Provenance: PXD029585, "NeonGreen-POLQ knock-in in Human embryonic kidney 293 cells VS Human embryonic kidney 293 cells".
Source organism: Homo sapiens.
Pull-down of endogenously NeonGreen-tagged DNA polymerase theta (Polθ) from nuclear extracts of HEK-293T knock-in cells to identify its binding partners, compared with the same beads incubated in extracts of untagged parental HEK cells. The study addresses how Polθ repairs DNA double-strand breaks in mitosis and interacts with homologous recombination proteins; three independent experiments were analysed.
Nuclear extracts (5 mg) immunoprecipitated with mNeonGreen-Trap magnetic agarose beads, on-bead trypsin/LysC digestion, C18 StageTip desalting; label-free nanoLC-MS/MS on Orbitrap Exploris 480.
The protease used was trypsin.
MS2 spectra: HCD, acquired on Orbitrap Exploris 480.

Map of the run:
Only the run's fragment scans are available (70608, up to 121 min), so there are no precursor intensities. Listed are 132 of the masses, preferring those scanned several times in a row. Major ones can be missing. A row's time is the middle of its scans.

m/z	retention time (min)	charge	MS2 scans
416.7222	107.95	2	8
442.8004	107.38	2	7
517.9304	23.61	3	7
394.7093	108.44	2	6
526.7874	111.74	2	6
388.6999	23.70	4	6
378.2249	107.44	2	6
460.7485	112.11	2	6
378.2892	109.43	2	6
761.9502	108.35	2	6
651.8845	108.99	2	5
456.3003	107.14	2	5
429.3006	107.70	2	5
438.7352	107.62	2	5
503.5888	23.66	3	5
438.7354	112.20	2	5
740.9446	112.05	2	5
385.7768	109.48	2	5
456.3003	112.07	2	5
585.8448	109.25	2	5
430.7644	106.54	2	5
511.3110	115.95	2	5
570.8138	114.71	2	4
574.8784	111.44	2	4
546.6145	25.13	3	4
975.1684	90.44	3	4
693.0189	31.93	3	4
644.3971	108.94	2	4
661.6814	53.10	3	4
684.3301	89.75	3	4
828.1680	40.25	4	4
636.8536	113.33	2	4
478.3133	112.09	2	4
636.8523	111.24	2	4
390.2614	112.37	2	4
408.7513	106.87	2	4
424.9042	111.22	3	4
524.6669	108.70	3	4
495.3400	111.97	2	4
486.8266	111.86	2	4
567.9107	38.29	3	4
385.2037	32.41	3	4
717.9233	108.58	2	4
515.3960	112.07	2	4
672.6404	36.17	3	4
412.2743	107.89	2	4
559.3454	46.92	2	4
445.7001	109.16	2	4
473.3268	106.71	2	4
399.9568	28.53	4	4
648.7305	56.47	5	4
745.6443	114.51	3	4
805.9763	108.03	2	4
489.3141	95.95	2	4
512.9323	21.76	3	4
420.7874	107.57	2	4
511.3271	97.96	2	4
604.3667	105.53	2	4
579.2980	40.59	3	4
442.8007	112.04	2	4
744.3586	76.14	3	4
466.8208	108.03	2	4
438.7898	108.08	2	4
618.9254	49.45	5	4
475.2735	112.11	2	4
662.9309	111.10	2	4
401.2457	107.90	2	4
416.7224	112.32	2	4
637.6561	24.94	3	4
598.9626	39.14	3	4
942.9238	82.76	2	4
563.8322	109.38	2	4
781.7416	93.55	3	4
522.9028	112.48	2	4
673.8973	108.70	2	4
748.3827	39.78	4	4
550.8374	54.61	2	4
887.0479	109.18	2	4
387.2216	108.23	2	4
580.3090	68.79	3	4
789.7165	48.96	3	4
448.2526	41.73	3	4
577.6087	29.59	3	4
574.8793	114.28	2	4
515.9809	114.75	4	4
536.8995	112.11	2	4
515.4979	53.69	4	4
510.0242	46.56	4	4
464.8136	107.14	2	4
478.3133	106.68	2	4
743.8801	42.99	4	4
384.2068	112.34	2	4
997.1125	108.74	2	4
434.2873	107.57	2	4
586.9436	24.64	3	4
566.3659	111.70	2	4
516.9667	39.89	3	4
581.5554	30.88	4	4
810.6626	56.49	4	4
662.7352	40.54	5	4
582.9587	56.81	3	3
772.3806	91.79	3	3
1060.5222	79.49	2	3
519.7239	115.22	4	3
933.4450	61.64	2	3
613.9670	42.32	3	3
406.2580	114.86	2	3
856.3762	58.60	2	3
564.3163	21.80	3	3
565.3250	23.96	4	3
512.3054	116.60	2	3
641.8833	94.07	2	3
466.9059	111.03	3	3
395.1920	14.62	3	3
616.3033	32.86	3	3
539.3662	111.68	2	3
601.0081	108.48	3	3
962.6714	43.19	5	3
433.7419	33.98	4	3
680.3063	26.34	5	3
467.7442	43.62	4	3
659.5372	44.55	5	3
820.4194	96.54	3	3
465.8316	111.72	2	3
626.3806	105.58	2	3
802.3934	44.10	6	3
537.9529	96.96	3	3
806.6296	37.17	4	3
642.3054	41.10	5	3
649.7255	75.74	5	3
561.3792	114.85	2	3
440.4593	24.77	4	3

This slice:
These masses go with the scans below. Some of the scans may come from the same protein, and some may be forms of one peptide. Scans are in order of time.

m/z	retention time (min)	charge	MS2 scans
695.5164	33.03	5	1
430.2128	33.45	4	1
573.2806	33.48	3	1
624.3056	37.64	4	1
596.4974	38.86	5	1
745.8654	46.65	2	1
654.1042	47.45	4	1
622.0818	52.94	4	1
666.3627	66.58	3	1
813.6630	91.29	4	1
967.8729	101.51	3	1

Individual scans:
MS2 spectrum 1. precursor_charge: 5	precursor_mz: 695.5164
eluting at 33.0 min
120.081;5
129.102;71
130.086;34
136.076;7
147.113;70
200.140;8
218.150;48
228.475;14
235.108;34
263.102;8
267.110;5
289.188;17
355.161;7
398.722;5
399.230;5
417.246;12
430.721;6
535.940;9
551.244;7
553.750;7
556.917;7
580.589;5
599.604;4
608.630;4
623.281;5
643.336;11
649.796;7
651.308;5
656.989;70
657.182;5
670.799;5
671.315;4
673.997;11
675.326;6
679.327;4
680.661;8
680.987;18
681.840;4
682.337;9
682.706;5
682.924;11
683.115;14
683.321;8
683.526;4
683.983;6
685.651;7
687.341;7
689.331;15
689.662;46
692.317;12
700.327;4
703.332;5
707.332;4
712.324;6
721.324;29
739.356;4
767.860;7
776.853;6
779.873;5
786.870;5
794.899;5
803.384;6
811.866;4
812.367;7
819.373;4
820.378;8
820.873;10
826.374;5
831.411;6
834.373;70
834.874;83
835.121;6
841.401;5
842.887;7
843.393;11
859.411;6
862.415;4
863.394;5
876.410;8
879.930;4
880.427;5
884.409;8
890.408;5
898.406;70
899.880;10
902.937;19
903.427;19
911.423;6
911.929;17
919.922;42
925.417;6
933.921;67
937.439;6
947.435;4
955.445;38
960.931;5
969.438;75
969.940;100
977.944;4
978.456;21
Best candidate: HESYRGNASPGAATHDSLSDYGPQDSRPTPM[Oxidation]R
Confidence: good, 90%
Other possibilities: none found
Source protein: Transcription factor 20 (TCF20, Q9UGU0)
Matched peaks:
- immonium Y, 136.08
- b2, 267.11
- y7²⁺, 430.72
- b16³⁺, 551.24
- b13²⁺, 649.80
- y18³⁺, 692.32
- b14²⁺, 700.33
- b6-H2O, 712.32
- y14²⁺, 811.87
- y14²⁺ isotope, 812.37
- b16²⁺, 826.37
- y15-H2O²⁺, 859.41
- y16-CH4SO²⁺, 879.93
- y16-CH4SO²⁺ isotope, 880.43
- y16-NH3²⁺, 903.43
- y16²⁺, 911.93
- y17-CH4SO²⁺, 937.44
- b19-H2O²⁺, 960.93
- y17²⁺, 969.44
- b19²⁺, 969.94

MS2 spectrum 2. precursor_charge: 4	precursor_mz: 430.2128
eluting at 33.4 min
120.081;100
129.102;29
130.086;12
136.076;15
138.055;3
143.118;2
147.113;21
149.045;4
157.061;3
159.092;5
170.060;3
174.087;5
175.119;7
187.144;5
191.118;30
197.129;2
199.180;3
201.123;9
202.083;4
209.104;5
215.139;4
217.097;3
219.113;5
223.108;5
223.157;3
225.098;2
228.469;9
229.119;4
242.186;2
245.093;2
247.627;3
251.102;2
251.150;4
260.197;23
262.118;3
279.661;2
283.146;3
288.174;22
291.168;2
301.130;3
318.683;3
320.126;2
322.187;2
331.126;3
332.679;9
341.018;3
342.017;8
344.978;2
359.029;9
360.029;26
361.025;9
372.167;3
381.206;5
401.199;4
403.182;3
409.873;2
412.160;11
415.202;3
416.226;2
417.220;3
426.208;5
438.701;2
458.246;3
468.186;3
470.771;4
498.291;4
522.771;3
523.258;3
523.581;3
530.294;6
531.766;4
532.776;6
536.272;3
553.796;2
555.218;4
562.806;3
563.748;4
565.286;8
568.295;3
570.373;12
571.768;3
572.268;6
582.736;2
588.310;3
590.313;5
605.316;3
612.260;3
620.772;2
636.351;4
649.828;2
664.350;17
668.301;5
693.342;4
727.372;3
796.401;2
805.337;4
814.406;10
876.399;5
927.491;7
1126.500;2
Best candidate: AFNSYAHLSHSQDIK
Confidence: firm, 99%
Other possibilities: none found
Source protein: Transcription factor 20 (TCF20, Q9UGU0)
Matched peaks:
- immonium F, 120.08
- y1-H2O, 129.10
- y1-NH3, 130.09
- immonium Y, 136.08
- y1, 147.11
- a2, 191.12
- b2, 219.11
- y2-H2O, 242.19
- y2, 260.20
- AHL internal, 322.19
- SQD internal, 331.13
- YAH internal, 372.17
- HSQD internal, 468.19
- y9²⁺, 532.78
- y10²⁺, 568.30
- y5, 590.31
- y11²⁺, 649.83
- y12²⁺, 693.34
- y6, 727.37
- y7-H2O, 796.40
- y7, 814.41
- y8, 927.49

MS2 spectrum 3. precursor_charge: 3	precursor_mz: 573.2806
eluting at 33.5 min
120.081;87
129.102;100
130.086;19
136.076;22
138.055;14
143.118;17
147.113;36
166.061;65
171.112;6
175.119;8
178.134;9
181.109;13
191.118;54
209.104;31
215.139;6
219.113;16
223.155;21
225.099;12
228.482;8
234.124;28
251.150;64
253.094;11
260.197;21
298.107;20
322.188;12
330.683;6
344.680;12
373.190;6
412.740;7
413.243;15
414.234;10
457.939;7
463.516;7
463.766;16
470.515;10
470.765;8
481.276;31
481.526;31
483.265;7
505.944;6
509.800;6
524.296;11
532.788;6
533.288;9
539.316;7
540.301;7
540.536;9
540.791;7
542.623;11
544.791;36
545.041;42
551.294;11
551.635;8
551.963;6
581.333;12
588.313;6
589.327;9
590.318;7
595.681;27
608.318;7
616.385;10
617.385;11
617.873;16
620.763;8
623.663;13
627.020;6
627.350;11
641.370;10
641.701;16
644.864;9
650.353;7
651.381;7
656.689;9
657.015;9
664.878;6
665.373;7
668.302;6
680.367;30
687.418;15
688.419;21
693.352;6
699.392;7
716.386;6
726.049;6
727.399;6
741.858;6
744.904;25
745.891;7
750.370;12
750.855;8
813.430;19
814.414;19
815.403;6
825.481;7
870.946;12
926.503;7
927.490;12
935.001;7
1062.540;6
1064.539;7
Same neutral mass as scan 2, in a different charge state and at about the same time. The peaks in common include scan 2's b2, y1, y2, y5, y7, y8, y9²⁺ and y12²⁺.
Best candidate: AFNSYAHLSHSQDIK
Confidence: firm, 99%
Other possibilities: none found
Source protein: Transcription factor 20 (TCF20, Q9UGU0)
Matched peaks:
- immonium F, 120.08
- y1-H2O, 129.10
- y1-NH3, 130.09
- immonium Y, 136.08
- y1, 147.11
- a2, 191.12
- b2, 219.11
- y2, 260.20
- AHL internal, 322.19
- y9²⁺, 532.79
- y5, 590.32
- y12²⁺, 693.35
- y13-NH3²⁺, 741.86
- y13²⁺, 750.37
- y7, 814.41
- y8, 927.49
- y9, 1064.54

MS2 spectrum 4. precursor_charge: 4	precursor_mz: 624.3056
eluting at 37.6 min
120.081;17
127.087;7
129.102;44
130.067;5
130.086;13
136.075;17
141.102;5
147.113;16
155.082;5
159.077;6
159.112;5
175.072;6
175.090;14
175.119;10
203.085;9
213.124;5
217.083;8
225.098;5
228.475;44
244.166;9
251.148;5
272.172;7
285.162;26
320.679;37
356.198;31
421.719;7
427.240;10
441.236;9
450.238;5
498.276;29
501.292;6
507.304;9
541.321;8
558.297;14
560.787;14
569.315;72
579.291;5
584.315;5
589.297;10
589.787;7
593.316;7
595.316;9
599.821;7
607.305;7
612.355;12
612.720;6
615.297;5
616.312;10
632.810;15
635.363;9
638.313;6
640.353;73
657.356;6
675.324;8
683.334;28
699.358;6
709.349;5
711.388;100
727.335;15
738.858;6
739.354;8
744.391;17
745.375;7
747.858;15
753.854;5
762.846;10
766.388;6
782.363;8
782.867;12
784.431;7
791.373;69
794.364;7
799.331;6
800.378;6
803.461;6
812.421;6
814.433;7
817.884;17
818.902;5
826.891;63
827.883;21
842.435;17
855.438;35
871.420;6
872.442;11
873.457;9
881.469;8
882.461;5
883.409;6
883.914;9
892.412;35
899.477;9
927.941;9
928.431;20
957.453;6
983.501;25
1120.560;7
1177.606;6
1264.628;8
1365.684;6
Best candidate: RGAAAAAAAMASETSGHQGYQGFRK
Confidence: firm, 99%
Other possibilities: none found
Source protein: Transcription factor 20 (TCF20, Q9UGU0)
Matched peaks:
- immonium F, 120.08
- y1-H2O, 129.10
- y1-NH3, 130.09
- immonium Y, 136.08
- y1, 147.11
- AS internal, 159.08
- AM-CO internal, 175.09
- AM internal, 203.09
- SE internal, 217.08
- b3, 285.16
- b8²⁺, 320.68
- b4, 356.20
- b10²⁺, 421.72
- b5, 427.24
- b6, 498.28
- y4, 507.30
- a7, 541.32
- y9²⁺, 560.79
- b7, 569.32
- y10²⁺, 589.30
- a8, 612.36
- y11²⁺, 632.81
- y5, 635.36
- b8, 640.35
- y12²⁺, 683.33
- b9, 711.39
- y13-H2O²⁺, 738.86
- y13-NH3²⁺, 739.35
- y13²⁺, 747.86
- y14-H2O²⁺, 782.36
- y14-NH3²⁺, 782.87
- y14²⁺, 791.37
- a10, 814.43
- y15-H2O²⁺, 817.88
- y15²⁺, 826.89
- b10, 842.44
- y7, 855.44
- y16-H2O²⁺, 883.41
- y16-H2O²⁺ isotope, 883.91
- y16²⁺, 892.41
- y17²⁺, 927.94
- y8, 983.50
- y9, 1120.56
- y11, 1264.63
- y12, 1365.68

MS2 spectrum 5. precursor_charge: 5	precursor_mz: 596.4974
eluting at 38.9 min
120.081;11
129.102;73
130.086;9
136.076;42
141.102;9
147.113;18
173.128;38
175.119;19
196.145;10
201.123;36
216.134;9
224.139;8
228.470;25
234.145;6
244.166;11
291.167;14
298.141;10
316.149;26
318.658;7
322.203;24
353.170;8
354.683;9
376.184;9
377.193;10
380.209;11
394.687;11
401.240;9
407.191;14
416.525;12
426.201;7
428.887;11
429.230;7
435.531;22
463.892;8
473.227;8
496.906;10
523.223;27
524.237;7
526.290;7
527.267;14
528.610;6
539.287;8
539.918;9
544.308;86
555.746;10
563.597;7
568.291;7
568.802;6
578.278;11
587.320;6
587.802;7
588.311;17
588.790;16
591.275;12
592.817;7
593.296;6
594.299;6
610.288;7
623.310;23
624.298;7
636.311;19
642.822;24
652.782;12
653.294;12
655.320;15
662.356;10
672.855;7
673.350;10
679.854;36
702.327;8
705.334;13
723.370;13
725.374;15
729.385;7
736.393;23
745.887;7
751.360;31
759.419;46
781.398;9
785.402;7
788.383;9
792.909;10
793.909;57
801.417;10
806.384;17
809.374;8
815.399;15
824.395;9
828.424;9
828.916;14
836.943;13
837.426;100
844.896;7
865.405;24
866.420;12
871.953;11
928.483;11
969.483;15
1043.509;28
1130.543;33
Best candidate: RYGPPHETDGHGLAEATQSSKPGSVMLR
Confidence: good, 90%
Other possibilities: none found
Source protein: Transcription factor 20 (TCF20, Q9UGU0)
Matched peaks:
- immonium Y, 136.08
- y1, 175.12
- b6²⁺, 354.68
- b3, 377.19
- y7²⁺, 380.21
- b11³⁺, 416.53
- b12³⁺, 435.53
- b13³⁺, 473.23
- b14³⁺, 496.91
- b15³⁺, 539.92
- b10²⁺, 555.75
- b16³⁺, 563.60
- y5-NH3, 588.31
- b12²⁺, 652.78
- y6, 662.36
- y13-NH3²⁺, 672.86
- y13-NH3²⁺ isotope, 673.35
- y14²⁺, 745.89
- y7, 759.42
- y15²⁺, 781.40
- b15²⁺, 809.37
- b16²⁺, 844.90

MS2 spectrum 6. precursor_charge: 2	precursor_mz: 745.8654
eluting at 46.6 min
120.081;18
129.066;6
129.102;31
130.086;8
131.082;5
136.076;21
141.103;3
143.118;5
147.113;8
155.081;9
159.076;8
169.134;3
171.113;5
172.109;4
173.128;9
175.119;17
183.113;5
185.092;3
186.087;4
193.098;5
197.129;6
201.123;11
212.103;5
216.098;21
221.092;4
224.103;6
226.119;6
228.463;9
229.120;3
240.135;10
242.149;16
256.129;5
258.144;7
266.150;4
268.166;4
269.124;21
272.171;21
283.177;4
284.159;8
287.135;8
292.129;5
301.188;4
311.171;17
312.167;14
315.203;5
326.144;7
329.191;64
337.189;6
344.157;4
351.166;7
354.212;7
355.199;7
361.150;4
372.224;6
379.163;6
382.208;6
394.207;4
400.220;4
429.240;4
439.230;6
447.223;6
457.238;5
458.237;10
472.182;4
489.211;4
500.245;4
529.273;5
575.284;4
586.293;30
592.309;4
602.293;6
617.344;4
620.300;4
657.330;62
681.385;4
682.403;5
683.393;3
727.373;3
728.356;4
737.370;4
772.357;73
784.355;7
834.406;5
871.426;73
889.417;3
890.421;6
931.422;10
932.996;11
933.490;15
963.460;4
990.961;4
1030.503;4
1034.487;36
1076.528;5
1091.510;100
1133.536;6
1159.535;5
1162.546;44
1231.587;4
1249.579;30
Best candidate: AGLSAGYVDAGAEPGR
Confidence: firm, 99%
Other possibilities: none found
Source protein: Lysophospholipid acyltransferase LPCAT4 (LPCAT4, Q643R3)
Matched peaks:
- b2, 129.07
- SA-CO internal, 131.08
- immonium Y, 136.08
- GL-CO internal, 143.12
- PG internal, 155.08
- SA internal, 159.08
- GL internal, 171.11
- LS-CO internal, 173.13
- y1, 175.12
- LS-H2O internal, 183.11
- GY-CO internal, 193.10
- LS internal, 201.12
- SAG internal, 216.10
- GY internal, 221.09
- GLS-H2O internal, 240.14
- b3, 242.15
- GLS internal, 258.14
- AGY internal, 292.13
- b4-H2O, 311.17
- y3-NH3, 312.17
- y3, 329.19
- a5, 372.22
- SAGY internal, 379.16
- b5-H2O, 382.21
- b5, 400.22
- b6-H2O, 439.23
- b6, 457.24
- y4, 458.24
- y5, 529.27
- y6, 586.29
- a7, 592.31
- b7-H2O, 602.29
- b7, 620.30
- y7, 657.33
- y8, 772.36
- b9, 834.41
- y9, 871.43
- y10, 1034.49
- y11, 1091.51
- b13, 1162.55
- y13, 1249.58

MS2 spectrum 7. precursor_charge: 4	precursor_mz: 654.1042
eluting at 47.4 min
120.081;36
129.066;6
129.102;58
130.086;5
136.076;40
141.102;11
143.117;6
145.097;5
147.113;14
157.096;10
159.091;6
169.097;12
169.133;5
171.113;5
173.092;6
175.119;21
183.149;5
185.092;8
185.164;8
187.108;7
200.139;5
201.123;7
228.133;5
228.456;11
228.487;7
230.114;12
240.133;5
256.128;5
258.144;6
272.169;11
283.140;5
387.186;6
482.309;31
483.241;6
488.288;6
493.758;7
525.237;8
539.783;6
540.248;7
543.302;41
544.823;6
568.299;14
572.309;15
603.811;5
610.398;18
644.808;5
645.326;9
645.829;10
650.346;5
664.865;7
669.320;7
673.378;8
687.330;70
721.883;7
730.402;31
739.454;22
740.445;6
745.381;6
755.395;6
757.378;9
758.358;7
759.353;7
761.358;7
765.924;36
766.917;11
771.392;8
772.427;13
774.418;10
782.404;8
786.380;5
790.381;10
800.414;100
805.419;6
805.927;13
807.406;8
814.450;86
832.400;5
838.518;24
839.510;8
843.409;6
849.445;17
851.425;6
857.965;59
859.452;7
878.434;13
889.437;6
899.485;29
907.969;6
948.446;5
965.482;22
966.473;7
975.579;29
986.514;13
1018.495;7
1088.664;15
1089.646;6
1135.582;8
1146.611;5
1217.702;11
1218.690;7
Best candidate: KGEVASDLVSPANQELHVEKPLPR
Confidence: firm, 99%
Other possibilities: none found
Source protein: Transcription factor 20 (TCF20, Q9UGU0)
Matched peaks:
- VA-CO internal, 143.12
- SP-CO internal, 157.10
- b2-NH3, 169.10
- VA internal, 171.11
- y1, 175.12
- SP internal, 185.09
- VS internal, 187.11
- EK-H2O internal, 240.13
- SPA internal, 256.13
- EK internal, 258.14
- y2, 272.17
- PAN internal, 283.14
- EVAS internal, 387.19
- y4, 482.31
- y8²⁺, 488.29
- b10²⁺, 493.76
- y14³⁺, 543.30
- y9²⁺, 544.82
- b6, 572.31
- y5, 610.40
- y11-NH3²⁺, 664.87
- b7-H2O, 669.32
- y11²⁺, 673.38
- b7, 687.33
- y12-NH3²⁺, 721.88
- y12²⁺, 730.40
- y6, 739.45
- y13²⁺, 765.92
- b8-H2O, 782.40
- b8, 800.41
- y14-NH3²⁺, 805.93
- y14²⁺, 814.45
- y7, 838.52
- y15-NH3²⁺, 849.45
- y15²⁺, 857.97
- b9, 899.49
- y8, 975.58
- b10, 986.51
- y9, 1088.66
- y10, 1217.70

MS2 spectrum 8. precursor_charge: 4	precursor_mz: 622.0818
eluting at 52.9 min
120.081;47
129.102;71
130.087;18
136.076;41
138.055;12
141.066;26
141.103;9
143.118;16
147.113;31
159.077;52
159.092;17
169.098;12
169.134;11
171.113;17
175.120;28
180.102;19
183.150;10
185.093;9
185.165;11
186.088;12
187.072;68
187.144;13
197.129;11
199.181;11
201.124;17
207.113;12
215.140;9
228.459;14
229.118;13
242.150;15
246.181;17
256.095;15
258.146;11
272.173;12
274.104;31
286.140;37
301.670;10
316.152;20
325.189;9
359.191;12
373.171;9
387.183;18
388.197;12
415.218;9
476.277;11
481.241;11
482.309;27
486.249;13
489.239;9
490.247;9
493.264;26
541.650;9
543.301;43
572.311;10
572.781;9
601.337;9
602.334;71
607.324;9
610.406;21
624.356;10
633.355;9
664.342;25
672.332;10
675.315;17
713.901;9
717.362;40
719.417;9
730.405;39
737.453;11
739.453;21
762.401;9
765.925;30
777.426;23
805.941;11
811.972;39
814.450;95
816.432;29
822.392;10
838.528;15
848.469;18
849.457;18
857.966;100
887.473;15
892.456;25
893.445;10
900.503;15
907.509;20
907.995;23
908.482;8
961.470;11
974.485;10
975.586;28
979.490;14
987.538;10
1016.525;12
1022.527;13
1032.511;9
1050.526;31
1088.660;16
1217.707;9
Compared with scan 7, the neutral mass is about 128.09 Da lighter. Recurring here: that scan's y8, y9, y10, y12²⁺, y13²⁺, y14²⁺, y14³⁺ and y15²⁺.
Best candidate: GEVASDLVSPANQELHVEKPLPR
Confidence: firm, 99%
Other possibilities: none found
Source protein: Transcription factor 20 (TCF20, Q9UGU0)
Matched peaks:
- a2, 159.08
- y1, 175.12
- b2, 187.07
- ASD-H2O internal, 256.10
- a3, 258.15
- y2, 272.17
- ASD internal, 274.10
- b3, 286.14
- SDL internal, 316.15
- VASD internal, 373.17
- SDLV internal, 415.22
- y4, 482.31
- y14³⁺, 543.30
- y15³⁺, 572.31
- y5, 610.41
- y12²⁺, 730.41
- y6, 739.45
- y13²⁺, 765.93
- y14-NH3²⁺, 805.94
- y14²⁺, 814.45
- y15-NH3²⁺, 849.46
- y15²⁺, 857.97
- y16²⁺, 907.51
- y8, 975.59
- y9, 1088.66
- y10, 1217.71
Likely interfering peptide: FRTTTGLDSAVDPVQMK, 3+, precursor 622.65. Ions: y1 147.11, y5 602.33, b5 607.32, b6 664.34, y6 717.36, b7 777.43, y7 816.43, y8 887.47, b8 892.46, b9 979.49, b10 1050.53

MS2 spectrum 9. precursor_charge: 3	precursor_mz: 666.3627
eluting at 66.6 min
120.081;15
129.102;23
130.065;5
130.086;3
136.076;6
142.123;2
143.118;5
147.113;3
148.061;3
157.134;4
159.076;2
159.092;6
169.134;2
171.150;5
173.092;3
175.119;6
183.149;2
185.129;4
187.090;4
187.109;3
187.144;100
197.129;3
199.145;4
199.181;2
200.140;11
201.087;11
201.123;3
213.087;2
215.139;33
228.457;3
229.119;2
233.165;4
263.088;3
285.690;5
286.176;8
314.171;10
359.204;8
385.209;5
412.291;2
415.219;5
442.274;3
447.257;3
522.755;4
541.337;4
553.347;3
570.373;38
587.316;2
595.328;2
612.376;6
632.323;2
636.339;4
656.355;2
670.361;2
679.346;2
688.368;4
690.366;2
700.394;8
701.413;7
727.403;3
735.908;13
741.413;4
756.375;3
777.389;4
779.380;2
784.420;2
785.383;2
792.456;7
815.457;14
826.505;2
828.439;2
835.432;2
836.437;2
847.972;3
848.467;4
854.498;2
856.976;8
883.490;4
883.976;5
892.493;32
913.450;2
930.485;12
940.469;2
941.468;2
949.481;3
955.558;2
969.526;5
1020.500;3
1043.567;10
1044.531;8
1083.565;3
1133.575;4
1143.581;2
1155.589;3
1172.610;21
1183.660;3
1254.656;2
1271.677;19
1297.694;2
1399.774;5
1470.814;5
Best candidate: not identified

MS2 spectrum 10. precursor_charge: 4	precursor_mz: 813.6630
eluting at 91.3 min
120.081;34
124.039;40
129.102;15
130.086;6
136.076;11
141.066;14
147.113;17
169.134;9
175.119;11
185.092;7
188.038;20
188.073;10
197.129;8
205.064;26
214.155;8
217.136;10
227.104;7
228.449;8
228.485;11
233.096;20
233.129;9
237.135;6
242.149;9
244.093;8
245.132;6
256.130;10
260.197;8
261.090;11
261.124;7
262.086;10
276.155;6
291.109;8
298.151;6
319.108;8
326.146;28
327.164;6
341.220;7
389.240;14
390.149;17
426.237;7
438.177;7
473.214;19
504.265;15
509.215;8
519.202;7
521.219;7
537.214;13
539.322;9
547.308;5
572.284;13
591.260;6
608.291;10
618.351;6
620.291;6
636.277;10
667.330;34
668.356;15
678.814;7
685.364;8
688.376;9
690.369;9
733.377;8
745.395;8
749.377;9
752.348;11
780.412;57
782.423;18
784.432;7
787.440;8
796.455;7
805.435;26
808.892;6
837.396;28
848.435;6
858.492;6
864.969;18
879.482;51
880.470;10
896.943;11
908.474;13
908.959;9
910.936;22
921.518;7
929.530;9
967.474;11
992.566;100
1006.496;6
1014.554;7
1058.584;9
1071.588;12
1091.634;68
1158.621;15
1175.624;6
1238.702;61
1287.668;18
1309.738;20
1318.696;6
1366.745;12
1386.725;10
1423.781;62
Best candidate: FVDESHNLREEFIGFLPYEADAEILAVK
Confidence: good, 90%
Other possibilities: none found
Source protein: 52 kDa repressor of the inhibitor of the protein kinase (THAP12, O43422)
Matched peaks:
- immonium F, 120.08
- y1-H2O, 129.10
- y1-NH3, 130.09
- immonium Y, 136.08
- y1, 147.11
- b11²⁺, 678.81
- b12²⁺, 752.35
- b13²⁺, 808.89
- b14²⁺, 837.40
- y8, 858.49
- b15²⁺, 910.94
- y9, 929.53
- b16²⁺, 967.47
- y10, 1058.58
- y12, 1318.70
Likely interfering peptide: GM[Oxidation]GGAFVLVLYDEIK, 2+, precursor 814.43. Ions: b2 205.06, y2 260.20, b3 262.09, b4 319.11, y3 389.24, y4 504.27, b6 537.21, y5 667.33, y6 780.41, b9 848.44, y7 879.48, y8 992.57, y9 1091.63, y10 1238.70, y11 1309.74, y13 1423.78

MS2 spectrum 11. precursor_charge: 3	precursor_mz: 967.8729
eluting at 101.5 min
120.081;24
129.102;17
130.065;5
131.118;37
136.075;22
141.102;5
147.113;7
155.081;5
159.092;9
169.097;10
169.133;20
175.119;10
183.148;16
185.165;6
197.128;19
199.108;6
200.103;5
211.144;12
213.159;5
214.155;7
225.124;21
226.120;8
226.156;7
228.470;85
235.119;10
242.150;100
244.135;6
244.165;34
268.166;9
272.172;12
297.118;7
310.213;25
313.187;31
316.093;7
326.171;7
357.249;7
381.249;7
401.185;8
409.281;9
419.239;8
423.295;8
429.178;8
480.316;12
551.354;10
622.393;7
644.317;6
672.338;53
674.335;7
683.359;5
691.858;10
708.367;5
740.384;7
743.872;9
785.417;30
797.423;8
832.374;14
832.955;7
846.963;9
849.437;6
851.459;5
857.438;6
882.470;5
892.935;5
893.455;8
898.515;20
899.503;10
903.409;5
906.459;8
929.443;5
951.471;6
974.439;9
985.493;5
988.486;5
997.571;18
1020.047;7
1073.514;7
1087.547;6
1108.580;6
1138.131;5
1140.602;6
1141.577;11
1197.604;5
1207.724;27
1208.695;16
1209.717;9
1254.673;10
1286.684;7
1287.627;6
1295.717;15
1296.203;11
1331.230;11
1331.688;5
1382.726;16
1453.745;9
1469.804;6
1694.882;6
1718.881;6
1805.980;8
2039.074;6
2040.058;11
Best candidate: LQAPVLVAAPHSTFFDPIVLLPCDLPK
Confidence: firm, 99%
Other possibilities: none found
Source protein: Lysophospholipid acyltransferase LPCAT4 (LPCAT4, Q643R3)
Matched peaks:
- immonium F, 120.08
- y1-H2O, 129.10
- y1, 147.11
- a2, 214.16
- b2-NH3, 225.12
- y2-H2O, 226.16
- b2, 242.15
- y2, 244.17
- APV internal, 268.17
- PVL internal, 310.21
- b3, 313.19
- DPI internal, 326.17
- y3, 357.25
- APVL internal, 381.25
- PVLV internal, 409.28
- PIVL internal, 423.30
- LPCD internal, 429.18
- PVLVA internal, 480.32
- PVLVAA internal, 551.35
- b6, 622.39
- y6, 672.34
- y7, 785.42
- y8, 898.52
- y9, 997.57
- y18²⁺, 1020.05
- y21²⁺, 1140.60
- y11, 1207.72
- y24-NH3²⁺, 1286.68
- y13, 1469.80
- b16, 1694.88
- y18, 2039.07

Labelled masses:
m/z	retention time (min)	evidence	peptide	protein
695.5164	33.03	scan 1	HESYRGNASPGAATHDSLSDYGPQDSRPTPM[Oxidation]R	TCF20
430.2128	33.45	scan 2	AFNSYAHLSHSQDIK	TCF20
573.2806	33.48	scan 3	AFNSYAHLSHSQDIK	TCF20
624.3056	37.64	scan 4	RGAAAAAAAMASETSGHQGYQGFRK	TCF20
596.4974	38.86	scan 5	RYGPPHETDGHGLAEATQSSKPGSVMLR	TCF20
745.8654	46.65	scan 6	AGLSAGYVDAGAEPGR	LPCAT4
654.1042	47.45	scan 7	KGEVASDLVSPANQELHVEKPLPR	TCF20
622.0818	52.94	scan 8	GEVASDLVSPANQELHVEKPLPR	TCF20
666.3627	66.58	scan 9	unassigned	-
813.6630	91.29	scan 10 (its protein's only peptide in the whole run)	FVDESHNLREEFIGFLPYEADAEILAVK	THAP12 (rests on one peptide)
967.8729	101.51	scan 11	LQAPVLVAAPHSTFFDPIVLLPCDLPK	LPCAT4

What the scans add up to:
- Scans 1, 2, 3, 4, 5, 7 and 8: 6 peptides of Transcription factor 20 (TCF20, Q9UGU0). These scans cover residues 60-84, 958-989, 1211-1238, 1295-1309 and 1409-1432 of its 1960 residues.
- Scans 6 and 11: 2 peptides of Lysophospholipid acyltransferase LPCAT4 (LPCAT4, Q643R3). These scans cover residues 119-145 and 336-351 of its 524 residues.